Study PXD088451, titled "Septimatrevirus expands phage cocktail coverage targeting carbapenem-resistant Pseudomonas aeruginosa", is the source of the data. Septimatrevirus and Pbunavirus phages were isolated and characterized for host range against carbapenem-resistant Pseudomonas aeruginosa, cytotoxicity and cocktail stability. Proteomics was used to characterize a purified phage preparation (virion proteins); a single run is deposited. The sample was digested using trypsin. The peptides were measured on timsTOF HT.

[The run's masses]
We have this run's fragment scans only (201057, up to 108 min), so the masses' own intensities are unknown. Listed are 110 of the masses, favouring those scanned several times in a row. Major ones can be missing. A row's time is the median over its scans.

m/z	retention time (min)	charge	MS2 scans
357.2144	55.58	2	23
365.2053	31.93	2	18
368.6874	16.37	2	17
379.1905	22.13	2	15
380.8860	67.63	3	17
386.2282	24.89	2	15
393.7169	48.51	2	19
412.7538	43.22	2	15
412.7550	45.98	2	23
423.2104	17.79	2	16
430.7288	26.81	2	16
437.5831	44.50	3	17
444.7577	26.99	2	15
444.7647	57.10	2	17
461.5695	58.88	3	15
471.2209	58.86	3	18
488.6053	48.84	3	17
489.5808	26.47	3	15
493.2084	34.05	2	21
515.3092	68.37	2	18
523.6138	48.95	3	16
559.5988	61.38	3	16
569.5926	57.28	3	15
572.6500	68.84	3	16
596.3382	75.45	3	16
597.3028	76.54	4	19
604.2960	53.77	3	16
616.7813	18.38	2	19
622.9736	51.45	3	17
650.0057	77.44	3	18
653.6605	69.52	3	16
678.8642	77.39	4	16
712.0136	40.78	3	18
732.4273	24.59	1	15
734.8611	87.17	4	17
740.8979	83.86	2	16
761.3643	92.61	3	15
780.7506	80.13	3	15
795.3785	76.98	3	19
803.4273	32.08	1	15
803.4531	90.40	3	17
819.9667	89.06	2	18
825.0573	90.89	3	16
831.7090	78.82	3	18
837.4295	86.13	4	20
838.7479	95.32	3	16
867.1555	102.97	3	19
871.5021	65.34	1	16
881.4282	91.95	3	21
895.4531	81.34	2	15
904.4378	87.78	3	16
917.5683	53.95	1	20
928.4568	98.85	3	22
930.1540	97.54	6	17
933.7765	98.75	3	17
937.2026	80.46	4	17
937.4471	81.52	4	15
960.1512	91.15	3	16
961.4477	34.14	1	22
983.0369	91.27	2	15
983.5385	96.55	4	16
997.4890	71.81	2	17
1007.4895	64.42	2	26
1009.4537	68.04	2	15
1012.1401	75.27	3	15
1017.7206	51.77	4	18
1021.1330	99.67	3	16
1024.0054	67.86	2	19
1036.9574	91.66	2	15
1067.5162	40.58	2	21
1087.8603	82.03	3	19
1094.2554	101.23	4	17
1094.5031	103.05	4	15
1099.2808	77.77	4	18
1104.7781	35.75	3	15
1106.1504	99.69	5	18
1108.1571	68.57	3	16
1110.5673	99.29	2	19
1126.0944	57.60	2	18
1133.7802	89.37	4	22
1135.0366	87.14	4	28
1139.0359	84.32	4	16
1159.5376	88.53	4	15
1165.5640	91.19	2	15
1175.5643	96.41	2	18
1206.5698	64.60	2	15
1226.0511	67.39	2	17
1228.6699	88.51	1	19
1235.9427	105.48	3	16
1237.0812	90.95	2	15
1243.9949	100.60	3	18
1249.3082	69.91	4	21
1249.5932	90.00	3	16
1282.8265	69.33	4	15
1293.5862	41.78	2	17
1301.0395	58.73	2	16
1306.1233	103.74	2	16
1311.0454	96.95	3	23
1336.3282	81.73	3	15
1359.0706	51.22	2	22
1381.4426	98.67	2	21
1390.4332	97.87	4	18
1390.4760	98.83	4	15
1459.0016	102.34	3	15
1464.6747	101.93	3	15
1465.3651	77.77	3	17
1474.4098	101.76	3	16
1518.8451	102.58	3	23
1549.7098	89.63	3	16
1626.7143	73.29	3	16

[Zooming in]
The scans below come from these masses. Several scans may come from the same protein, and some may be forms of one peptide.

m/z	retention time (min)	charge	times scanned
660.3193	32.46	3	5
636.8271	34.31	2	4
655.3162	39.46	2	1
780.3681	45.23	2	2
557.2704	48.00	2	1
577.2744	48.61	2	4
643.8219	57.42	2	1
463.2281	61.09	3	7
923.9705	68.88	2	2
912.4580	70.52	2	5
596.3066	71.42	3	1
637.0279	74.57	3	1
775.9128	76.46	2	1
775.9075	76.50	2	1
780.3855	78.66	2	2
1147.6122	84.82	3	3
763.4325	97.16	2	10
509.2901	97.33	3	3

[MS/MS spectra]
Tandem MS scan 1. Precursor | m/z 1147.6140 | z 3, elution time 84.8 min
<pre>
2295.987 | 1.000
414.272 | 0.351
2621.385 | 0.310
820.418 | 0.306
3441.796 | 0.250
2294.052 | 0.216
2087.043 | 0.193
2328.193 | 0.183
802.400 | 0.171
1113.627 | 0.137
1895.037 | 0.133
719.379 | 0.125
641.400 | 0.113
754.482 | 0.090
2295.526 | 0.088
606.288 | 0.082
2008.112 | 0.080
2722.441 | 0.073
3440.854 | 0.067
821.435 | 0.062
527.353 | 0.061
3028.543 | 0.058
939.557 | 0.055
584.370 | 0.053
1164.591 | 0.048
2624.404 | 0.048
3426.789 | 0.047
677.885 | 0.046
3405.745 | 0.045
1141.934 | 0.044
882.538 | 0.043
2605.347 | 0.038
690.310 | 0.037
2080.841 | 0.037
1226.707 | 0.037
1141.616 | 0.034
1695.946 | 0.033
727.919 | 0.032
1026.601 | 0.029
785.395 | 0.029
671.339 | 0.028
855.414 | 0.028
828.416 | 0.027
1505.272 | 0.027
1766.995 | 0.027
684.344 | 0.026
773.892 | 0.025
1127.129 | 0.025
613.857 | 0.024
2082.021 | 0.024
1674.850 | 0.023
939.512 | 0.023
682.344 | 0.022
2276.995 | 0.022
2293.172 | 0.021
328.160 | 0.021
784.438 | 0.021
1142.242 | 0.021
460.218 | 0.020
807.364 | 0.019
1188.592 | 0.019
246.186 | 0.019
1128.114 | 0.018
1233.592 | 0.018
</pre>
Candidate peptides: {"LNSYQLTPGDVSSAIQAQNVQISSGQLGGLPAVK": 0.99}
Fragment annotation:
<pre>
2295.987 | 1.000 unknown
414.272 | 0.351 y4
2621.385 | 0.310 y27
820.418 | 0.306 b7
3441.796 | 0.250 unknown
2294.052 | 0.216 unknown
2087.043 | 0.193 b20
2328.193 | 0.183 b22
802.400 | 0.171 b7-H2O
1113.627 | 0.137 y12
1895.037 | 0.133 y19
719.379 | 0.125 b6
641.400 | 0.113 y7
754.482 | 0.090 y8
2295.526 | 0.088 unknown
606.288 | 0.082 b5
2008.112 | 0.080 y20
2722.441 | 0.073 y28
3440.854 | 0.067 unknown
821.435 | 0.062 unknown
527.353 | 0.061 y5
3028.543 | 0.058 unknown
939.557 | 0.055 y10
584.370 | 0.053 y6
1164.591 | 0.048 unknown
2624.404 | 0.048 unknown
3426.789 | 0.047 unknown
677.885 | 0.046 y14^2
3405.745 | 0.045 unknown
1141.934 | 0.044 p-NH3^3
882.538 | 0.043 y9
2605.347 | 0.038 unknown
690.310 | 0.037 unknown
2080.841 | 0.037 unknown
1226.707 | 0.037 y13
1141.616 | 0.034 p-H2O^3
1695.946 | 0.033 y17
727.919 | 0.032 unknown
1026.601 | 0.029 y11
785.395 | 0.029 unknown
671.339 | 0.028 unknown
855.414 | 0.028 unknown
828.416 | 0.027 unknown
1505.272 | 0.027 unknown
1766.995 | 0.027 y18
684.344 | 0.026 unknown
773.892 | 0.025 unknown
1127.129 | 0.025 y23^2
613.857 | 0.024 y13^2
2082.021 | 0.024 unknown
1674.850 | 0.023 b16
939.512 | 0.023 y19-NH3^2
682.344 | 0.022 unknown
2276.995 | 0.022 unknown
2293.172 | 0.021 unknown
328.160 | 0.021 QAQ internal
784.438 | 0.021 y16^2
1142.242 | 0.021 unknown
460.218 | 0.020 b4-H2O
807.364 | 0.019 unknown
1188.592 | 0.019 b11
246.186 | 0.019 y2
1128.114 | 0.018 unknown
1233.592 | 0.018 unknown
</pre>

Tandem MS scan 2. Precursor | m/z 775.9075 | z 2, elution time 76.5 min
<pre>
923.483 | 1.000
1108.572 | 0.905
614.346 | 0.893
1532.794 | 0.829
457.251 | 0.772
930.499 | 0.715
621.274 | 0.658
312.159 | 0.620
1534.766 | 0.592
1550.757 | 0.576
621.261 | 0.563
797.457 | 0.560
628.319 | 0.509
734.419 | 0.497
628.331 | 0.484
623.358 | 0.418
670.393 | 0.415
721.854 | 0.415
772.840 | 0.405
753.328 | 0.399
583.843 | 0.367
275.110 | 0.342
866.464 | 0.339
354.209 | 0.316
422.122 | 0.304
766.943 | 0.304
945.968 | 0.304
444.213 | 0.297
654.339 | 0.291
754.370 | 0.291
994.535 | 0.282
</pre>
Candidate peptides: {"DLTLNAGLYNLTDK": 0.90}
Fragment annotation:
<pre>
923.483 | 1.000 y8
1108.572 | 0.905 y10
614.346 | 0.893 unknown
1532.794 | 0.829 unknown
457.251 | 0.772 unknown
930.499 | 0.715 unknown
621.274 | 0.658 unknown
312.159 | 0.620 b3-H2O
1534.766 | 0.592 unknown
1550.757 | 0.576 unknown
621.261 | 0.563 unknown
797.457 | 0.560 unknown
628.319 | 0.509 unknown
734.419 | 0.497 unknown
628.331 | 0.484 b6
623.358 | 0.418 unknown
670.393 | 0.415 unknown
721.854 | 0.415 unknown
772.840 | 0.405 unknown
753.328 | 0.399 unknown
583.843 | 0.367 unknown
275.110 | 0.342 unknown
866.464 | 0.339 y7
354.209 | 0.316 unknown
422.122 | 0.304 unknown
766.943 | 0.304 unknown
945.968 | 0.304 unknown
444.213 | 0.297 NLTD internal
654.339 | 0.291 unknown
754.370 | 0.291 unknown
994.535 | 0.282 y9
</pre>

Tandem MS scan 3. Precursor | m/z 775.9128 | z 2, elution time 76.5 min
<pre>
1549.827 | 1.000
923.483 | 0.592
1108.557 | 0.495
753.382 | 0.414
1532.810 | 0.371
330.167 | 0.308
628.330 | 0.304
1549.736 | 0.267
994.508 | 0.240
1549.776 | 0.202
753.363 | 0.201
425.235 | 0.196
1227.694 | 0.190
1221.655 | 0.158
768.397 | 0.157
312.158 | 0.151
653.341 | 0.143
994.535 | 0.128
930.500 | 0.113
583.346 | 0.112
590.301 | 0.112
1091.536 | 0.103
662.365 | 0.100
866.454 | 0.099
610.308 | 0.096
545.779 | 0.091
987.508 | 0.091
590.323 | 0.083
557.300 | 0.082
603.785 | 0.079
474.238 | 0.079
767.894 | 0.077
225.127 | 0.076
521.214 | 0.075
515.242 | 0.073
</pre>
The same precursor as scan 2 and at about the same time. The peaks in common include that scan's b6, y7, y8 and y10.
Candidate peptides: {"DLTLNAGLYNLTDK": 0.99}
Fragment annotation:
<pre>
1549.827 | 1.000 unknown
923.483 | 0.592 y8
1108.557 | 0.495 y10
753.382 | 0.414 y6
1532.810 | 0.371 unknown
330.167 | 0.308 b3
628.330 | 0.304 b6
1549.736 | 0.267 unknown
994.508 | 0.240 y9
1549.776 | 0.202 unknown
753.363 | 0.201 unknown
425.235 | 0.196 b4-H2O
1227.694 | 0.190 unknown
1221.655 | 0.158 y11
768.397 | 0.157 unknown
312.158 | 0.151 b3-H2O
653.341 | 0.143 y12-NH3^2
994.535 | 0.128 unknown
930.500 | 0.113 unknown
583.346 | 0.112 unknown
590.301 | 0.112 unknown
1091.536 | 0.103 y10-NH3
662.365 | 0.100 unknown
866.454 | 0.099 y7
610.308 | 0.096 b6-H2O
545.779 | 0.091 y10-H2O^2
987.508 | 0.091 unknown
590.323 | 0.083 y5
557.300 | 0.082 b5
603.785 | 0.079 unknown
474.238 | 0.079 unknown
767.894 | 0.077 unknown
225.127 | 0.076 unknown
521.214 | 0.075 unknown
515.242 | 0.073 unknown
</pre>

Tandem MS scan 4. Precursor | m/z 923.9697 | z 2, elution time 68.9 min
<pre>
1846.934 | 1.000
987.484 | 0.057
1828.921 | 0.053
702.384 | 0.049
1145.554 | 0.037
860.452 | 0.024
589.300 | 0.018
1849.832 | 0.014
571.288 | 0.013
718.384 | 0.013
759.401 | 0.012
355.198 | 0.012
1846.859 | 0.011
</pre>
Candidate peptides: {"SPGISFIGTPGDGGTGLSAR": 0.90}
Fragment annotation:
<pre>
1846.934 | 1.000 p
987.484 | 0.057 y11
1828.921 | 0.053 unknown
702.384 | 0.049 b7
1145.554 | 0.037 y13
860.452 | 0.024 b9
589.300 | 0.018 b6
1849.832 | 0.014 unknown
571.288 | 0.013 b6-H2O
718.384 | 0.013 y8
759.401 | 0.012 b8
355.198 | 0.012 b4
1846.859 | 0.011 unknown
</pre>

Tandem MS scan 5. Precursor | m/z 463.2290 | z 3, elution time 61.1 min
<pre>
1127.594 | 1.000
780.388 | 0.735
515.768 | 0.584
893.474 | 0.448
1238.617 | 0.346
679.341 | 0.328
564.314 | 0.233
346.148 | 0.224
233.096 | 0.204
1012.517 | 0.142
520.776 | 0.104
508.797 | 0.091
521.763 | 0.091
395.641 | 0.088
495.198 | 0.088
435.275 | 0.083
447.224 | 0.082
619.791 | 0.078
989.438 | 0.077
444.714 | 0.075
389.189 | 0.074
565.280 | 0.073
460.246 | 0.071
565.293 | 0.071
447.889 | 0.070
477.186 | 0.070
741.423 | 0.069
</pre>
Candidate peptides: {"MEPHITDEFLR": 0.99}
Fragment annotation:
<pre>
1127.594 | 1.000 y9
780.388 | 0.735 y6
515.768 | 0.584 y8^2
893.474 | 0.448 y7
1238.617 | 0.346 y10-H2O
679.341 | 0.328 y5
564.314 | 0.233 y4
346.148 | 0.224 unknown
233.096 | 0.204 a2
1012.517 | 0.142 y8-H2O
520.776 | 0.104 unknown
508.797 | 0.091 unknown
521.763 | 0.091 unknown
395.641 | 0.088 unknown
495.198 | 0.088 b4
435.275 | 0.083 y3
447.224 | 0.082 unknown
619.791 | 0.078 unknown
989.438 | 0.077 unknown
444.714 | 0.075 unknown
389.189 | 0.074 unknown
565.280 | 0.073 unknown
460.246 | 0.071 unknown
565.293 | 0.071 unknown
447.889 | 0.070 unknown
477.186 | 0.070 b4-H2O
741.423 | 0.069 unknown
</pre>

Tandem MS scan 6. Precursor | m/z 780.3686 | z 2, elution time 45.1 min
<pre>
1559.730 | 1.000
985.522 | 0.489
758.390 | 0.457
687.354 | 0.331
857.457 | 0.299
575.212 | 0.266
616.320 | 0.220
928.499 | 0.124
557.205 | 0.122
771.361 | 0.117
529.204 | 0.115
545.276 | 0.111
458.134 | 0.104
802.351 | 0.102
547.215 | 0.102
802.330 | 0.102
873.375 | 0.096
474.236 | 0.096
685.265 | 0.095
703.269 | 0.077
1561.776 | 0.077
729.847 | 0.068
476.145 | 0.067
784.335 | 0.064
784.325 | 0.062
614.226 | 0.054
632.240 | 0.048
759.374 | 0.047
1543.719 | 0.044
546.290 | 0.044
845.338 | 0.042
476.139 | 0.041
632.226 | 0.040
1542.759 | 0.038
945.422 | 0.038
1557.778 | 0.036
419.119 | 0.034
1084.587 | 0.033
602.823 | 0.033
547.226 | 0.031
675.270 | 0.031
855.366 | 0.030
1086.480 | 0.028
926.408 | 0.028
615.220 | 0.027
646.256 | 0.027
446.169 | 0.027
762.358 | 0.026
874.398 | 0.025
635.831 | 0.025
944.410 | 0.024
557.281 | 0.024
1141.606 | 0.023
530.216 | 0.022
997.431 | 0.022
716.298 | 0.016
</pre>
Candidate peptides: {"EC[Carbamidomethyl]EGVGAVAAAAGGGGAR": 0.99}
Fragment annotation:
<pre>
1559.730 | 1.000 p
985.522 | 0.489 y13
758.390 | 0.457 y10
687.354 | 0.331 y9
857.457 | 0.299 y11
575.212 | 0.266 b5
616.320 | 0.220 y8
928.499 | 0.124 y12
557.205 | 0.122 b5-H2O
771.361 | 0.117 p-H2O^2
529.204 | 0.115 unknown
545.276 | 0.111 y7
458.134 | 0.104 b4-H2O
802.351 | 0.102 unknown
547.215 | 0.102 a5
802.330 | 0.102 b8
873.375 | 0.096 b9
474.236 | 0.096 y6
685.265 | 0.095 b7-H2O
703.269 | 0.077 b7
1561.776 | 0.077 unknown
729.847 | 0.068 unknown
476.145 | 0.067 b4
784.335 | 0.064 unknown
784.325 | 0.062 b8-H2O
614.226 | 0.054 b6-H2O
632.240 | 0.048 b6
759.374 | 0.047 unknown
1543.719 | 0.044 unknown
546.290 | 0.044 unknown
845.338 | 0.042 unknown
476.139 | 0.041 unknown
632.226 | 0.040 unknown
1542.759 | 0.038 unknown
945.422 | 0.038 unknown
1557.778 | 0.036 unknown
419.119 | 0.034 b3
1084.587 | 0.033 y14
602.823 | 0.033 unknown
547.226 | 0.031 unknown
675.270 | 0.031 unknown
855.366 | 0.030 b9-H2O
1086.480 | 0.028 b12
926.408 | 0.028 b10-H2O
615.220 | 0.027 unknown
646.256 | 0.027 unknown
446.169 | 0.027 C[Carbamidomethyl]EGV internal
762.358 | 0.026 unknown
874.398 | 0.025 unknown
635.831 | 0.025 y16^2
944.410 | 0.024 b10
557.281 | 0.024 unknown
1141.606 | 0.023 y15
530.216 | 0.022 unknown
997.431 | 0.022 b11-H2O
716.298 | 0.016 unknown
</pre>

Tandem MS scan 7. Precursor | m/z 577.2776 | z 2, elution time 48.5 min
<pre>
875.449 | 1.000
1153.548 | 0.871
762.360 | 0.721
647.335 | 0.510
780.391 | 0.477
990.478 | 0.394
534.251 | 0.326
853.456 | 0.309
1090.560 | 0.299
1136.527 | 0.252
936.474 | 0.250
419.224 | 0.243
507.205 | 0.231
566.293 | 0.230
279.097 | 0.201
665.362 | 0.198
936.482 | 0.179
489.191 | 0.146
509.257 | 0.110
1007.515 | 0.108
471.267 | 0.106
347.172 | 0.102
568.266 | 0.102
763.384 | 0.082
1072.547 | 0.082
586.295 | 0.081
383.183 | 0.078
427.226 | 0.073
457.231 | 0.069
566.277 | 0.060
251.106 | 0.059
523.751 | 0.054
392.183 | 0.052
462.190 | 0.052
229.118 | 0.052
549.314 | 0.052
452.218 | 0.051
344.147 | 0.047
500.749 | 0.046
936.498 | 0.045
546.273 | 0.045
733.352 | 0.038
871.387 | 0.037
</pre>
Candidate peptides: {"YDLDLDSQGK": 0.99}
Fragment annotation:
<pre>
875.449 | 1.000 y8
1153.548 | 0.871 unknown
762.360 | 0.721 y7
647.335 | 0.510 y6
780.391 | 0.477 unknown
990.478 | 0.394 y9
534.251 | 0.326 y5
853.456 | 0.309 unknown
1090.560 | 0.299 unknown
1136.527 | 0.252 unknown
936.474 | 0.250 unknown
419.224 | 0.243 y4
507.205 | 0.231 b4
566.293 | 0.230 unknown
279.097 | 0.201 b2
665.362 | 0.198 unknown
936.482 | 0.179 unknown
489.191 | 0.146 unknown
509.257 | 0.110 unknown
1007.515 | 0.108 unknown
471.267 | 0.106 unknown
347.172 | 0.102 unknown
568.266 | 0.102 p-H2O^2
763.384 | 0.082 unknown
1072.547 | 0.082 unknown
586.295 | 0.081 unknown
383.183 | 0.078 unknown
427.226 | 0.073 unknown
457.231 | 0.069 DLDL internal
566.277 | 0.060 unknown
251.106 | 0.059 unknown
523.751 | 0.054 unknown
392.183 | 0.052 b3
462.190 | 0.052 unknown
229.118 | 0.052 DL internal
549.314 | 0.052 unknown
452.218 | 0.051 unknown
344.147 | 0.047 DLD internal
500.749 | 0.046 unknown
936.498 | 0.045 unknown
546.273 | 0.045 unknown
733.352 | 0.038 unknown
871.387 | 0.037 unknown
</pre>
Likely interfering peptide: M[Oxidation]AGVDVGSFQK (2+, m/z 577.78): y5 566.293, y6 665.362, y7 780.391, y9 936.474, y10 1007.515

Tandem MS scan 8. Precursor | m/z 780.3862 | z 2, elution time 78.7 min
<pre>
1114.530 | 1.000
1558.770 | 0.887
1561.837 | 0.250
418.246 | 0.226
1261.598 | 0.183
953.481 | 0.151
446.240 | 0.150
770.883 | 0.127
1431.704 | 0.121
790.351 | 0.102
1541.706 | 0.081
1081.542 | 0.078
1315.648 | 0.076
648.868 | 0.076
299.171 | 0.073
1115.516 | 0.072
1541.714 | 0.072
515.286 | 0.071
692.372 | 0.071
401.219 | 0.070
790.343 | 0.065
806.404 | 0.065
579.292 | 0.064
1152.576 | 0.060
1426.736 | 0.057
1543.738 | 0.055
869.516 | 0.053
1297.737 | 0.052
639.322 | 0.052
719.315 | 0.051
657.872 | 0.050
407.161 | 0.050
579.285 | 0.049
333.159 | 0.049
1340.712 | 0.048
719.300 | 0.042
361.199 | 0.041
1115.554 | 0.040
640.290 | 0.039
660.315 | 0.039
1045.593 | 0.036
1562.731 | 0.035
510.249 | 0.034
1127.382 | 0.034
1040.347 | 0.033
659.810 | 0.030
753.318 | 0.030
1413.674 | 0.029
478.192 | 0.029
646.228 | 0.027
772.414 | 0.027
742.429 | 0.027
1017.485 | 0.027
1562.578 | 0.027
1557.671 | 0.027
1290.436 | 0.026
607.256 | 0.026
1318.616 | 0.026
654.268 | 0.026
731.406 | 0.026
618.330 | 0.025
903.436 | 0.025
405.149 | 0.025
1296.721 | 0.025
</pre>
Candidate peptides: {"GALGFPNLADNEWR": 0.99}
Fragment annotation:
<pre>
1114.530 | 1.000 y9
1558.770 | 0.887 unknown
1561.837 | 0.250 unknown
418.246 | 0.226 a5
1261.598 | 0.183 y10
953.481 | 0.151 unknown
446.240 | 0.150 b5
770.883 | 0.127 unknown
1431.704 | 0.121 y12
790.351 | 0.102 y6
1541.706 | 0.081 unknown
1081.542 | 0.078 unknown
1315.648 | 0.076 unknown
648.868 | 0.076 unknown
299.171 | 0.073 b4
1115.516 | 0.072 unknown
1541.714 | 0.072 unknown
515.286 | 0.071 unknown
692.372 | 0.071 unknown
401.219 | 0.070 unknown
790.343 | 0.065 unknown
806.404 | 0.065 unknown
579.292 | 0.064 unknown
1152.576 | 0.060 unknown
1426.736 | 0.057 unknown
1543.738 | 0.055 unknown
869.516 | 0.053 unknown
1297.737 | 0.052 unknown
639.322 | 0.052 b7-H2O
719.315 | 0.051 y5
657.872 | 0.050 unknown
407.161 | 0.050 unknown
579.285 | 0.049 unknown
333.159 | 0.049 unknown
1340.712 | 0.048 unknown
719.300 | 0.042 unknown
361.199 | 0.041 y2
1115.554 | 0.040 unknown
640.290 | 0.039 unknown
660.315 | 0.039 y11^2 13C
1045.593 | 0.036 unknown
1562.731 | 0.035 unknown
510.249 | 0.034 unknown
1127.382 | 0.034 unknown
1040.347 | 0.033 unknown
659.810 | 0.030 y11^2
753.318 | 0.030 unknown
1413.674 | 0.029 y12-H2O
478.192 | 0.029 unknown
646.228 | 0.027 unknown
772.414 | 0.027 unknown
742.429 | 0.027 unknown
1017.485 | 0.027 y8
1562.578 | 0.027 unknown
1557.671 | 0.027 unknown
1290.436 | 0.026 unknown
607.256 | 0.026 unknown
1318.616 | 0.026 y11
654.268 | 0.026 unknown
731.406 | 0.026 unknown
618.330 | 0.025 unknown
903.436 | 0.025 y7
405.149 | 0.025 unknown
1296.721 | 0.025 unknown
</pre>

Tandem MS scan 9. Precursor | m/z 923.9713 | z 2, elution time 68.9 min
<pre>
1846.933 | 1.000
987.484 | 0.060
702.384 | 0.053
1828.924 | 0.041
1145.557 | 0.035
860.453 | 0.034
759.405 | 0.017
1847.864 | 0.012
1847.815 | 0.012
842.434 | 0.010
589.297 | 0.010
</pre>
Same precursor as scan 4 and at about the same time. Shared peaks include that scan's b6, b7, b8, b9, y11 and y13.
Candidate peptides: {"SPGISFIGTPGDGGTGLSAR": 0.60}
Fragment annotation:
<pre>
1846.933 | 1.000 p
987.484 | 0.060 y11
702.384 | 0.053 b7
1828.924 | 0.041 unknown
1145.557 | 0.035 y13
860.453 | 0.034 b9
759.405 | 0.017 b8
1847.864 | 0.012 unknown
1847.815 | 0.012 unknown
842.434 | 0.010 b9-H2O
589.297 | 0.010 b6
</pre>

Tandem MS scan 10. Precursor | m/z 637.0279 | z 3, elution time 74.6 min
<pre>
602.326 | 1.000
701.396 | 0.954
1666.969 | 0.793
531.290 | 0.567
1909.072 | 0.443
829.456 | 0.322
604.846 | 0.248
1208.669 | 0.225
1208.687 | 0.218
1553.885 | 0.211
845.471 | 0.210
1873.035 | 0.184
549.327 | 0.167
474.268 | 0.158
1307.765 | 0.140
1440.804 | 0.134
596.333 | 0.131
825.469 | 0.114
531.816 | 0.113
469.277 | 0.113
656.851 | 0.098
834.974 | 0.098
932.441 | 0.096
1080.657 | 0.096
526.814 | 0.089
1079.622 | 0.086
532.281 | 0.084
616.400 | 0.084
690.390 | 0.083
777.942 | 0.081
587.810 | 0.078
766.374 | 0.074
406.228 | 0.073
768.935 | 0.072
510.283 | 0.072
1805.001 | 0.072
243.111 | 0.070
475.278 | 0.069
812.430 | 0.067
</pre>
Candidate peptides: {"NQLLKPLSWQVAGGLER": 0.99}
Fragment annotation:
<pre>
602.326 | 1.000 y6
701.396 | 0.954 y7
1666.969 | 0.793 y15
531.290 | 0.567 y5
1909.072 | 0.443 p
829.456 | 0.322 y8
604.846 | 0.248 b10^2
1208.669 | 0.225 unknown
1208.687 | 0.218 b10
1553.885 | 0.211 y14
845.471 | 0.210 unknown
1873.035 | 0.184 unknown
549.327 | 0.167 unknown
474.268 | 0.158 y4
1307.765 | 0.140 b11
1440.804 | 0.134 y13
596.333 | 0.131 b10-NH3^2
825.469 | 0.114 y15-NH3^2
531.816 | 0.113 b9-H2O^2
469.277 | 0.113 b4
656.851 | 0.098 y12^2
834.974 | 0.098 unknown
932.441 | 0.096 unknown
1080.657 | 0.096 unknown
526.814 | 0.089 unknown
1079.622 | 0.086 unknown
532.281 | 0.084 unknown
616.400 | 0.084 unknown
690.390 | 0.083 unknown
777.942 | 0.081 unknown
587.810 | 0.078 unknown
766.374 | 0.074 unknown
406.228 | 0.073 y8-H2O^2
768.935 | 0.072 y14-NH3^2
510.283 | 0.072 unknown
1805.001 | 0.072 unknown
243.111 | 0.070 b2
475.278 | 0.069 unknown
812.430 | 0.067 y8-NH3
</pre>

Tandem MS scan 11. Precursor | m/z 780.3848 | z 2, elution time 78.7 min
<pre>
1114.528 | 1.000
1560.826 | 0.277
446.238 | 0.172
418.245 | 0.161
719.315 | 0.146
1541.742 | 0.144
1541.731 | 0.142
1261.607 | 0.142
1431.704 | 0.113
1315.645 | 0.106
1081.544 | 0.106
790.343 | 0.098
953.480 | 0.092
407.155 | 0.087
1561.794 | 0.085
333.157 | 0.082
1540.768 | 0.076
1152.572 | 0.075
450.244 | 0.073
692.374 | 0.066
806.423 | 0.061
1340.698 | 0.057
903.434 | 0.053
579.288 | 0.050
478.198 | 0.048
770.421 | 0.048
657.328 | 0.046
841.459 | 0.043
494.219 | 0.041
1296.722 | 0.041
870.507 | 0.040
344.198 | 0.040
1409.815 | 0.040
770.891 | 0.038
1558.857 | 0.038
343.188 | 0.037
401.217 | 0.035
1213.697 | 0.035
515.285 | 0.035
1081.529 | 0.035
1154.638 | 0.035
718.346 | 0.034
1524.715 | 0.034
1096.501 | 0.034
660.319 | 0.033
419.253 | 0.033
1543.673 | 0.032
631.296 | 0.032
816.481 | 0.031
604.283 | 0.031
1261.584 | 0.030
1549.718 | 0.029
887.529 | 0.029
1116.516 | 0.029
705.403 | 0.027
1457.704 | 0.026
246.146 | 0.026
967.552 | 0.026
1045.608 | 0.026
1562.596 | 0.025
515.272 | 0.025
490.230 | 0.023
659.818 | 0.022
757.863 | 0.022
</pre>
The same precursor as scan 8 and at about the same time. The peaks in common include that scan's b5, y5, y6, y7, y9, y10, y11^2 and y12.
Candidate peptides: {"GALGFPNLADNEWR": 0.99}
Fragment annotation:
<pre>
1114.528 | 1.000 y9
1560.826 | 0.277 unknown
446.238 | 0.172 b5
418.245 | 0.161 a5
719.315 | 0.146 y5
1541.742 | 0.144 unknown
1541.731 | 0.142 unknown
1261.607 | 0.142 y10
1431.704 | 0.113 y12
1315.645 | 0.106 unknown
1081.544 | 0.106 unknown
790.343 | 0.098 y6
953.480 | 0.092 unknown
407.155 | 0.087 unknown
1561.794 | 0.085 unknown
333.157 | 0.082 unknown
1540.768 | 0.076 unknown
1152.572 | 0.075 unknown
450.244 | 0.073 unknown
692.374 | 0.066 unknown
806.423 | 0.061 unknown
1340.698 | 0.057 unknown
903.434 | 0.053 y7
579.288 | 0.050 unknown
478.198 | 0.048 unknown
770.421 | 0.048 b8
657.328 | 0.046 b7
841.459 | 0.043 b9
494.219 | 0.041 unknown
1296.722 | 0.041 unknown
870.507 | 0.040 unknown
344.198 | 0.040 unknown
1409.815 | 0.040 unknown
770.891 | 0.038 unknown
1558.857 | 0.038 unknown
343.188 | 0.037 y2-H2O
401.217 | 0.035 unknown
1213.697 | 0.035 unknown
515.285 | 0.035 unknown
1081.529 | 0.035 unknown
1154.638 | 0.035 unknown
718.346 | 0.034 unknown
1524.715 | 0.034 unknown
1096.501 | 0.034 y9-H2O
660.319 | 0.033 y11^2 13C
419.253 | 0.033 unknown
1543.673 | 0.032 unknown
631.296 | 0.032 y10^2
816.481 | 0.031 unknown
604.283 | 0.031 y4
1261.584 | 0.030 unknown
1549.718 | 0.029 unknown
887.529 | 0.029 unknown
1116.516 | 0.029 unknown
705.403 | 0.027 unknown
1457.704 | 0.026 unknown
246.146 | 0.026 unknown
967.552 | 0.026 unknown
1045.608 | 0.026 unknown
1562.596 | 0.025 unknown
515.272 | 0.025 unknown
490.230 | 0.023 unknown
659.818 | 0.022 y11^2
757.863 | 0.022 unknown
</pre>

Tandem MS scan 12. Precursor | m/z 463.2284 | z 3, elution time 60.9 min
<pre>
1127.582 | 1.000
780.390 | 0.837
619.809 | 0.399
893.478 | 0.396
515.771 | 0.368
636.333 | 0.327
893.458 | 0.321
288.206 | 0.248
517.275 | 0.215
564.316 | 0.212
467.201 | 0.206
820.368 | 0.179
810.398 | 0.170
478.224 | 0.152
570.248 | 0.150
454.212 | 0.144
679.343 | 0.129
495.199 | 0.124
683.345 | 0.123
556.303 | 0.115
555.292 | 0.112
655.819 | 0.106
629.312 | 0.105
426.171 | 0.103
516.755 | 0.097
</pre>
The same precursor as scan 5 and at about the same time. Shared peaks include scan 5's b4, y4, y5, y6, y7, y8^2 and y9.
Candidate peptides: {"MEPHITDEFLR": 0.99}
Fragment annotation:
<pre>
1127.582 | 1.000 y9
780.390 | 0.837 y6
619.809 | 0.399 y10-H2O^2
893.478 | 0.396 y7
515.771 | 0.368 y8^2
636.333 | 0.327 unknown
893.458 | 0.321 unknown
288.206 | 0.248 y2
517.275 | 0.215 unknown
564.316 | 0.212 y4
467.201 | 0.206 unknown
820.368 | 0.179 unknown
810.398 | 0.170 unknown
478.224 | 0.152 unknown
570.248 | 0.150 unknown
454.212 | 0.144 unknown
679.343 | 0.129 y5
495.199 | 0.124 b4
683.345 | 0.123 unknown
556.303 | 0.115 unknown
555.292 | 0.112 y9-H2O^2
655.819 | 0.106 unknown
629.312 | 0.105 unknown
426.171 | 0.103 unknown
516.755 | 0.097 unknown
</pre>

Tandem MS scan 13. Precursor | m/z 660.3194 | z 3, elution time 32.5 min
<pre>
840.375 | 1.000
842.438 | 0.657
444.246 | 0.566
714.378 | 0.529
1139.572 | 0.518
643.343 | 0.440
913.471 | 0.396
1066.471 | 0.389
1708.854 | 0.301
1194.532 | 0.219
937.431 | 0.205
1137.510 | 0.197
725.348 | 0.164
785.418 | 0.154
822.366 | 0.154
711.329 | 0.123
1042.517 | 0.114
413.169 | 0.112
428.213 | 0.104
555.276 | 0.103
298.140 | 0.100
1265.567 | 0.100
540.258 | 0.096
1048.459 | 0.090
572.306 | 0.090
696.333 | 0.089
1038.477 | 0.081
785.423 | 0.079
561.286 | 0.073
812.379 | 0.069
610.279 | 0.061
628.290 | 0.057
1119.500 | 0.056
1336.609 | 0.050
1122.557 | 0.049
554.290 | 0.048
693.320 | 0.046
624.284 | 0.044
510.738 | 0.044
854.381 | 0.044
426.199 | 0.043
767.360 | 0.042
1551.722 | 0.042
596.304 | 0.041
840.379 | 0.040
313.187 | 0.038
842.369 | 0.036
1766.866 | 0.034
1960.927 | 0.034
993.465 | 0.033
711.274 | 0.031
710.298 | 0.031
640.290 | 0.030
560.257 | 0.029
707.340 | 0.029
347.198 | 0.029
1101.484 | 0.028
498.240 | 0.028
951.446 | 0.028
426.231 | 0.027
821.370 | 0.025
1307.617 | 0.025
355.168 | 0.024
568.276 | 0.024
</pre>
Candidate peptides: {"DPSKPDAEPEAGAAAQPEAK": 0.99}
Fragment annotation:
<pre>
840.375 | 1.000 b8
842.438 | 0.657 y9
444.246 | 0.566 y4
714.378 | 0.529 y7
1139.572 | 0.518 y12
643.343 | 0.440 y6
913.471 | 0.396 y10
1066.471 | 0.389 b10
1708.854 | 0.301 unknown
1194.532 | 0.219 b12
937.431 | 0.205 b9
1137.510 | 0.197 b11
725.348 | 0.164 unknown
785.418 | 0.154 y8
822.366 | 0.154 b8-H2O
711.329 | 0.123 b7
1042.517 | 0.114 y11
413.169 | 0.112 PDAE internal
428.213 | 0.104 b4
555.276 | 0.103 y5-NH3
298.140 | 0.100 AEP internal
1265.567 | 0.100 b13
540.258 | 0.096 unknown
1048.459 | 0.090 b10-H2O
572.306 | 0.090 y5
696.333 | 0.089 unknown
1038.477 | 0.081 a10
785.423 | 0.079 unknown
561.286 | 0.073 y12-H2O^2
812.379 | 0.069 a8
610.279 | 0.061 unknown
628.290 | 0.057 unknown
1119.500 | 0.056 b11-H2O
1336.609 | 0.050 b14
1122.557 | 0.049 y12-NH3
554.290 | 0.048 y5-H2O
693.320 | 0.046 b7-H2O
624.284 | 0.044 b13-H2O^2
510.738 | 0.044 unknown
854.381 | 0.044 unknown
426.199 | 0.043 AQPE internal
767.360 | 0.042 y16-H2O^2
1551.722 | 0.042 y16
596.304 | 0.041 PSKPDA internal
840.379 | 0.040 unknown
313.187 | 0.038 PSK internal
842.369 | 0.036 unknown
1766.866 | 0.034 y18
1960.927 | 0.034 unknown
993.465 | 0.033 unknown
711.274 | 0.031 unknown
710.298 | 0.031 unknown
640.290 | 0.030 b6
560.257 | 0.029 b11-H2O^2
707.340 | 0.029 unknown
347.198 | 0.029 y3
1101.484 | 0.028 unknown
498.240 | 0.028 unknown
951.446 | 0.028 unknown
426.231 | 0.027 y4-H2O
821.370 | 0.025 unknown
1307.617 | 0.025 unknown
355.168 | 0.024 unknown
568.276 | 0.024 unknown
</pre>

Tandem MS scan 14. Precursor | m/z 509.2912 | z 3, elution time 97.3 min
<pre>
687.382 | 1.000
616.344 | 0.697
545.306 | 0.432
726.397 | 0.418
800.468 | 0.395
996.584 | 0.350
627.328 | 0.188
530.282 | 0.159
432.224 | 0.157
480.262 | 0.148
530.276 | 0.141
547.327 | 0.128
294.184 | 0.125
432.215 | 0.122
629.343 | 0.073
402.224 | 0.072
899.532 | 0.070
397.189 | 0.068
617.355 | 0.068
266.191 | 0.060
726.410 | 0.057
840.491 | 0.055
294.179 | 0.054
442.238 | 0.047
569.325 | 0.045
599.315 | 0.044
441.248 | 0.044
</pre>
Candidate peptides: {"FVWPPVIAALQER": 0.99}
Fragment annotation:
<pre>
687.382 | 1.000 y6
616.344 | 0.697 y5
545.306 | 0.432 y4
726.397 | 0.418 b6
800.468 | 0.395 y7
996.584 | 0.350 y9
627.328 | 0.188 b5
530.282 | 0.159 unknown
432.224 | 0.157 y3
480.262 | 0.148 VWPP internal
530.276 | 0.141 b4
547.327 | 0.128 y10^2
294.184 | 0.125 PPV internal
432.215 | 0.122 unknown
629.343 | 0.073 unknown
402.224 | 0.072 unknown
899.532 | 0.070 y8
397.189 | 0.068 unknown
617.355 | 0.068 unknown
266.191 | 0.060 unknown
726.410 | 0.057 unknown
840.491 | 0.055 unknown
294.179 | 0.054 unknown
442.238 | 0.047 unknown
569.325 | 0.045 unknown
599.315 | 0.044 y5-NH3
441.248 | 0.044 unknown
</pre>

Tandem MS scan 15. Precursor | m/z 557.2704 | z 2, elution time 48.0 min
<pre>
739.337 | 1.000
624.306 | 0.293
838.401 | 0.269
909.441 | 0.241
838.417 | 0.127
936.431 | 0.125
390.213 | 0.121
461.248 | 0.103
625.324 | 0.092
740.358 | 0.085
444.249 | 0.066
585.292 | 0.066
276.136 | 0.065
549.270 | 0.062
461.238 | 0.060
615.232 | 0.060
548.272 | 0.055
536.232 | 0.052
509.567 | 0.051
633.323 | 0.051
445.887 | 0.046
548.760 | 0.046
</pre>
Candidate peptides: {"GFAVDYAGASR": 0.99}
Fragment annotation:
<pre>
739.337 | 1.000 y7
624.306 | 0.293 y6
838.401 | 0.269 y8
909.441 | 0.241 y9
838.417 | 0.127 unknown
936.431 | 0.125 unknown
390.213 | 0.121 y4
461.248 | 0.103 y5
625.324 | 0.092 unknown
740.358 | 0.085 unknown
444.249 | 0.066 unknown
585.292 | 0.066 unknown
276.136 | 0.065 b3
549.270 | 0.062 unknown
461.238 | 0.060 unknown
615.232 | 0.060 unknown
548.272 | 0.055 p-H2O^2
536.232 | 0.052 unknown
509.567 | 0.051 unknown
633.323 | 0.051 unknown
445.887 | 0.046 unknown
548.760 | 0.046 p-NH3^2
</pre>

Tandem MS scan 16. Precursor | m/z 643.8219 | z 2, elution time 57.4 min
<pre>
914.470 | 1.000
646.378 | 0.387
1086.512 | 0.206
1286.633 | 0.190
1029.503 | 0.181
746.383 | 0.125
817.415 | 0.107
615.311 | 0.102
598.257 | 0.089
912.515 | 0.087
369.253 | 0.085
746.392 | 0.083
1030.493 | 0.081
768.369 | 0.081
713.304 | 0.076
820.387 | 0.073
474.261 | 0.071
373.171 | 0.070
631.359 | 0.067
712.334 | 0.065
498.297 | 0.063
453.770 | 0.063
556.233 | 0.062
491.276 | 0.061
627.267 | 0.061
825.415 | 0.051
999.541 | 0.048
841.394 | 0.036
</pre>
Candidate peptides: {"SLGDPADAGWAVK": 0.99}
Fragment annotation:
<pre>
914.470 | 1.000 y9
646.378 | 0.387 unknown
1086.512 | 0.206 y11
1286.633 | 0.190 p
1029.503 | 0.181 y10
746.383 | 0.125 y7
817.415 | 0.107 y8
615.311 | 0.102 unknown
598.257 | 0.089 PADAGW internal
912.515 | 0.087 unknown
369.253 | 0.085 unknown
746.392 | 0.083 unknown
1030.493 | 0.081 unknown
768.369 | 0.081 unknown
713.304 | 0.076 unknown
820.387 | 0.073 unknown
474.261 | 0.071 unknown
373.171 | 0.070 b4
631.359 | 0.067 y6
712.334 | 0.065 unknown
498.297 | 0.063 unknown
453.770 | 0.063 unknown
556.233 | 0.062 unknown
491.276 | 0.061 unknown
627.267 | 0.061 unknown
825.415 | 0.051 unknown
999.541 | 0.048 unknown
841.394 | 0.036 unknown
</pre>

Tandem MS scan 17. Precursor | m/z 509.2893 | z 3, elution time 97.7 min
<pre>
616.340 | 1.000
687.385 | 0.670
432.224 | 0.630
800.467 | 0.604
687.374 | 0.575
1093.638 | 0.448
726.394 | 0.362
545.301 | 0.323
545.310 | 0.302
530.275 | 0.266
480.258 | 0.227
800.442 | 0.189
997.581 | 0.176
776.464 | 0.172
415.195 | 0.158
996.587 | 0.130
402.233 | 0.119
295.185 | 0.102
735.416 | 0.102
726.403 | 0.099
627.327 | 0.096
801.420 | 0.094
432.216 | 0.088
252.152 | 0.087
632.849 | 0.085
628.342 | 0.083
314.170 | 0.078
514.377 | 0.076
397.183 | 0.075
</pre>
Same precursor as scan 14 and at about the same time. The peaks in common include that scan's b5, b6, y3, y4, y5, y6, y7 and y9.
Candidate peptides: {"FVWPPVIAALQER": 0.99}
Fragment annotation:
<pre>
616.340 | 1.000 y5
687.385 | 0.670 unknown
432.224 | 0.630 y3
800.467 | 0.604 y7
687.374 | 0.575 y6
1093.638 | 0.448 y10
726.394 | 0.362 b6
545.301 | 0.323 y4
545.310 | 0.302 unknown
530.275 | 0.266 b4
480.258 | 0.227 VWPP internal
800.442 | 0.189 unknown
997.581 | 0.176 unknown
776.464 | 0.172 unknown
415.195 | 0.158 y3-NH3
996.587 | 0.130 y9
402.233 | 0.119 unknown
295.185 | 0.102 unknown
735.416 | 0.102 unknown
726.403 | 0.099 unknown
627.327 | 0.096 b5
801.420 | 0.094 unknown
432.216 | 0.088 unknown
252.152 | 0.087 unknown
632.849 | 0.085 unknown
628.342 | 0.083 unknown
314.170 | 0.078 unknown
514.377 | 0.076 unknown
397.183 | 0.075 unknown
</pre>

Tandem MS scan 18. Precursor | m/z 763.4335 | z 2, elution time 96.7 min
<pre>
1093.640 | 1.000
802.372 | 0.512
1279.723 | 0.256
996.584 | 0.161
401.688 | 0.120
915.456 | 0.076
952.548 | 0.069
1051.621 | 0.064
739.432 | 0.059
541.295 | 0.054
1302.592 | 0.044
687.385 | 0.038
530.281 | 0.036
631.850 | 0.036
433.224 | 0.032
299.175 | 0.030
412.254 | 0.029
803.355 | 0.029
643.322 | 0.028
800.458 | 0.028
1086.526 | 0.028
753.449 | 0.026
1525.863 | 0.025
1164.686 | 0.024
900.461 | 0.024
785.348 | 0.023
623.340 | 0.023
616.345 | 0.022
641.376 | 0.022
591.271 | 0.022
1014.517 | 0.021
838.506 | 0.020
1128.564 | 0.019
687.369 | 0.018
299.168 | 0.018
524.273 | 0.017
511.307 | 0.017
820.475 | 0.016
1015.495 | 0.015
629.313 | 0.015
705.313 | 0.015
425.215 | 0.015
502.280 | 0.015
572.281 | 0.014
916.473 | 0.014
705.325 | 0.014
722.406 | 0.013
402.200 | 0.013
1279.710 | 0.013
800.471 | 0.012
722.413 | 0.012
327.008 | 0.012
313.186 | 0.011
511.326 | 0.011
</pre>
Same neutral mass as scan 14, in a different charge state. Recurring here: that scan's b4, y5, y6, y7 and y9.
Candidate peptides: {"FVWPPVIAALQER": 0.99}
Fragment annotation:
<pre>
1093.640 | 1.000 y10
802.372 | 0.512 unknown
1279.723 | 0.256 unknown
996.584 | 0.161 y9
401.688 | 0.120 unknown
915.456 | 0.076 unknown
952.548 | 0.069 unknown
1051.621 | 0.064 unknown
739.432 | 0.059 unknown
541.295 | 0.054 unknown
1302.592 | 0.044 unknown
687.385 | 0.038 y6
530.281 | 0.036 b4
631.850 | 0.036 y11-NH3^2
433.224 | 0.032 b3
299.175 | 0.030 unknown
412.254 | 0.029 unknown
803.355 | 0.029 unknown
643.322 | 0.028 unknown
800.458 | 0.028 y7
1086.526 | 0.028 unknown
753.449 | 0.026 unknown
1525.863 | 0.025 p
1164.686 | 0.024 unknown
900.461 | 0.024 unknown
785.348 | 0.023 unknown
623.340 | 0.023 unknown
616.345 | 0.022 y5
641.376 | 0.022 unknown
591.271 | 0.022 unknown
1014.517 | 0.021 unknown
838.506 | 0.020 unknown
1128.564 | 0.019 unknown
687.369 | 0.018 unknown
299.168 | 0.018 unknown
524.273 | 0.017 unknown
511.307 | 0.017 unknown
820.475 | 0.016 unknown
1015.495 | 0.015 unknown
629.313 | 0.015 unknown
705.313 | 0.015 unknown
425.215 | 0.015 unknown
502.280 | 0.015 a4
572.281 | 0.014 unknown
916.473 | 0.014 unknown
705.325 | 0.014 unknown
722.406 | 0.013 unknown
402.200 | 0.013 unknown
1279.710 | 0.013 y11
800.471 | 0.012 unknown
722.413 | 0.012 unknown
327.008 | 0.012 unknown
313.186 | 0.011 ALQ internal
511.326 | 0.011 unknown
</pre>

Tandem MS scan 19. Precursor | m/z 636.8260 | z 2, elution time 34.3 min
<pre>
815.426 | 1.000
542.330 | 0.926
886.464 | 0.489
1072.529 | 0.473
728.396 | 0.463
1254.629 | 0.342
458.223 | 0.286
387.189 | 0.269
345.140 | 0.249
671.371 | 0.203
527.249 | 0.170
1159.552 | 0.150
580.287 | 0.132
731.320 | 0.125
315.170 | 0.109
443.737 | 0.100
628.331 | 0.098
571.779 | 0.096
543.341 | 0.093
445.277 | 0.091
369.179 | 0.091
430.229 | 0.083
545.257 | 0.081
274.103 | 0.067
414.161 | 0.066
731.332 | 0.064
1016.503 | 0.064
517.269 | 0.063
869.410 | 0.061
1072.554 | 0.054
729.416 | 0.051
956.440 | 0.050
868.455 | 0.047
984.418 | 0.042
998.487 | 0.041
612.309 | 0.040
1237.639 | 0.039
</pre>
Candidate peptides: {"LSGEASGEPLQGK": 0.99}
Fragment annotation:
<pre>
815.426 | 1.000 y8
542.330 | 0.926 y5
886.464 | 0.489 y9
1072.529 | 0.473 y11
728.396 | 0.463 y7
1254.629 | 0.342 unknown
458.223 | 0.286 b5
387.189 | 0.269 b4
345.140 | 0.249 SGEA internal
671.371 | 0.203 y6
527.249 | 0.170 b6-H2O
1159.552 | 0.150 y12
580.287 | 0.132 y12^2
731.320 | 0.125 b8
315.170 | 0.109 y3-NH3
443.737 | 0.100 y9^2
628.331 | 0.098 unknown
571.779 | 0.096 y12-NH3^2
543.341 | 0.093 unknown
445.277 | 0.091 y4
369.179 | 0.091 b4-H2O
430.229 | 0.083 a5
545.257 | 0.081 b6
274.103 | 0.067 SGE internal
414.161 | 0.066 unknown
731.332 | 0.064 unknown
1016.503 | 0.064 unknown
517.269 | 0.063 unknown
869.410 | 0.061 unknown
1072.554 | 0.054 unknown
729.416 | 0.051 unknown
956.440 | 0.050 unknown
868.455 | 0.047 y9-H2O
984.418 | 0.042 unknown
998.487 | 0.041 y10-NH3
612.309 | 0.040 unknown
1237.639 | 0.039 unknown
</pre>

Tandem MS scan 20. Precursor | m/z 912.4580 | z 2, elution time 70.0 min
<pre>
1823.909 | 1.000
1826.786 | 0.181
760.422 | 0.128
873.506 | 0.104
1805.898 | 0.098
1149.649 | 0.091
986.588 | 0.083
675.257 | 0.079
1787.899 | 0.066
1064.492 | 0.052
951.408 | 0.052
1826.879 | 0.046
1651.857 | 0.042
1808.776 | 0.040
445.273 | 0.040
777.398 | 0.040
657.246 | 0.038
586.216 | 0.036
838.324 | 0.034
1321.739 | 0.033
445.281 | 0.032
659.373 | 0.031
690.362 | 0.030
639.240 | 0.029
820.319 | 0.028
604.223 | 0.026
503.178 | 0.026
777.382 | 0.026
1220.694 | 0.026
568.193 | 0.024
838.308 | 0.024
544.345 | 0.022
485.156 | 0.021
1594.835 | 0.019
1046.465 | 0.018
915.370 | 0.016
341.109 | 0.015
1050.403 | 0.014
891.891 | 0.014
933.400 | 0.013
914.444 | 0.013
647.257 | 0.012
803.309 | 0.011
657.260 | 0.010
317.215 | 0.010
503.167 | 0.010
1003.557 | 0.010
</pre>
Candidate peptides: {"GDGEGSTAYLITDVQIGK": 0.99}
Fragment annotation:
<pre>
1823.909 | 1.000 p
1826.786 | 0.181 unknown
760.422 | 0.128 y7
873.506 | 0.104 y8
1805.898 | 0.098 unknown
1149.649 | 0.091 y10
986.588 | 0.083 y9
675.257 | 0.079 b8
1787.899 | 0.066 unknown
1064.492 | 0.052 b11
951.408 | 0.052 b10
1826.879 | 0.046 unknown
1651.857 | 0.042 y16
1808.776 | 0.040 unknown
445.273 | 0.040 unknown
777.398 | 0.040 unknown
657.246 | 0.038 b8-H2O
586.216 | 0.036 b7-H2O
838.324 | 0.034 b9
1321.739 | 0.033 y12
445.281 | 0.032 y4
659.373 | 0.031 y6
690.362 | 0.030 unknown
639.240 | 0.029 unknown
820.319 | 0.028 b9-H2O
604.223 | 0.026 b7
503.178 | 0.026 b6
777.382 | 0.026 unknown
1220.694 | 0.026 y11
568.193 | 0.024 unknown
838.308 | 0.024 unknown
544.345 | 0.022 y5
485.156 | 0.021 unknown
1594.835 | 0.019 y15
1046.465 | 0.018 unknown
915.370 | 0.016 unknown
341.109 | 0.015 b4-H2O
1050.403 | 0.014 unknown
891.891 | 0.014 unknown
933.400 | 0.013 b10-H2O
914.444 | 0.013 unknown
647.257 | 0.012 unknown
803.309 | 0.011 unknown
657.260 | 0.010 unknown
317.215 | 0.010 y3
503.167 | 0.010 unknown
1003.557 | 0.010 unknown
</pre>

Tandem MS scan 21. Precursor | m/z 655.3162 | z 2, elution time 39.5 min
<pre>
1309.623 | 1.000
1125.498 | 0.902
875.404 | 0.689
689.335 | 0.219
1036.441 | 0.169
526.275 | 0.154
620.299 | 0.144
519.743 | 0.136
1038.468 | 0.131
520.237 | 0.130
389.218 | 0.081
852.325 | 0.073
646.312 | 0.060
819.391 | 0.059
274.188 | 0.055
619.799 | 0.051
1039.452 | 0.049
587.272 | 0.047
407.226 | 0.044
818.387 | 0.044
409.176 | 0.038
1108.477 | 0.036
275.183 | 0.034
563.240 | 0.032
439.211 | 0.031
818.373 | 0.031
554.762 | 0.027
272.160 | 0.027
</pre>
Candidate peptides: {"ALSYGEYHDVR": 0.99}
Fragment annotation:
<pre>
1309.623 | 1.000 p
1125.498 | 0.902 y9
875.404 | 0.689 y7
689.335 | 0.219 y5
1036.441 | 0.169 b9
526.275 | 0.154 y4
620.299 | 0.144 unknown
519.743 | 0.136 y8^2
1038.468 | 0.131 y8
520.237 | 0.130 unknown
389.218 | 0.081 y3
852.325 | 0.073 unknown
646.312 | 0.060 p-H2O^2
819.391 | 0.059 unknown
274.188 | 0.055 y2
619.799 | 0.051 y10^2
1039.452 | 0.049 unknown
587.272 | 0.047 unknown
407.226 | 0.044 unknown
818.387 | 0.044 unknown
409.176 | 0.038 unknown
1108.477 | 0.036 y9-NH3
275.183 | 0.034 unknown
563.240 | 0.032 unknown
439.211 | 0.031 unknown
818.373 | 0.031 y6
554.762 | 0.027 unknown
272.160 | 0.027 b3
</pre>

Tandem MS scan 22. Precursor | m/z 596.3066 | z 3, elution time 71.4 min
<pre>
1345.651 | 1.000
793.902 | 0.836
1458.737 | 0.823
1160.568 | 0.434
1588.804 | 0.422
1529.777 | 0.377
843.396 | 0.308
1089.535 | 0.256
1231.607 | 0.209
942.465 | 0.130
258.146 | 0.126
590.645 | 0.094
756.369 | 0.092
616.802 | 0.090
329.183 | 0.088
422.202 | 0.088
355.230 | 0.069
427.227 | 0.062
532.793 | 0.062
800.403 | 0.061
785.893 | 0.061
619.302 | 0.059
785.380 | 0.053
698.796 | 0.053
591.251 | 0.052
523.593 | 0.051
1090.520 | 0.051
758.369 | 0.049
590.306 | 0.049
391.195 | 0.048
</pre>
Candidate peptides: {"SLGALNAAFVSHLDESR": 0.99}
Fragment annotation:
<pre>
1345.651 | 1.000 y12
793.902 | 0.836 y15^2
1458.737 | 0.823 y13
1160.568 | 0.434 y10
1588.804 | 0.422 unknown
1529.777 | 0.377 y14
843.396 | 0.308 y7
1089.535 | 0.256 y9
1231.607 | 0.209 y11
942.465 | 0.130 y8
258.146 | 0.126 b3
590.645 | 0.094 p-H2O^3 13C
756.369 | 0.092 y6
616.802 | 0.090 unknown
329.183 | 0.088 b4
422.202 | 0.088 y7^2
355.230 | 0.069 unknown
427.227 | 0.062 unknown
532.793 | 0.062 unknown
800.403 | 0.061 unknown
785.893 | 0.061 unknown
619.302 | 0.059 y5
785.380 | 0.053 y15-NH3^2
698.796 | 0.053 unknown
591.251 | 0.052 unknown
523.593 | 0.051 unknown
1090.520 | 0.051 unknown
758.369 | 0.049 unknown
590.306 | 0.049 p-H2O^3
391.195 | 0.048 y3
</pre>

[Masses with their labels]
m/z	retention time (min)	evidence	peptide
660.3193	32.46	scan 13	DPSKPDAEPEAGAAAQPEAK
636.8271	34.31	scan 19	LSGEASGEPLQGK
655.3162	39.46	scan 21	ALSYGEYHDVR
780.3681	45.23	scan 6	EC[Carbamidomethyl]EGVGAVAAAAGGGGAR
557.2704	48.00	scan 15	GFAVDYAGASR
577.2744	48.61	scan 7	YDLDLDSQGK
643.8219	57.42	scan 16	SLGDPADAGWAVK
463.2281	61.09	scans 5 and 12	MEPHITDEFLR
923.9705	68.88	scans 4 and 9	SPGISFIGTPGDGGTGLSAR
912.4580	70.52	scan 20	GDGEGSTAYLITDVQIGK
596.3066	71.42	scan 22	SLGALNAAFVSHLDESR
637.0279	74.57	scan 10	NQLLKPLSWQVAGGLER
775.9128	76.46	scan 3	DLTLNAGLYNLTDK
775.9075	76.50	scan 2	DLTLNAGLYNLTDK
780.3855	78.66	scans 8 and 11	GALGFPNLADNEWR
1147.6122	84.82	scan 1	LNSYQLTPGDVSSAIQAQNVQISSGQLGGLPAVK
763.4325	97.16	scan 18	FVWPPVIAALQER
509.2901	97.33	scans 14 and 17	FVWPPVIAALQER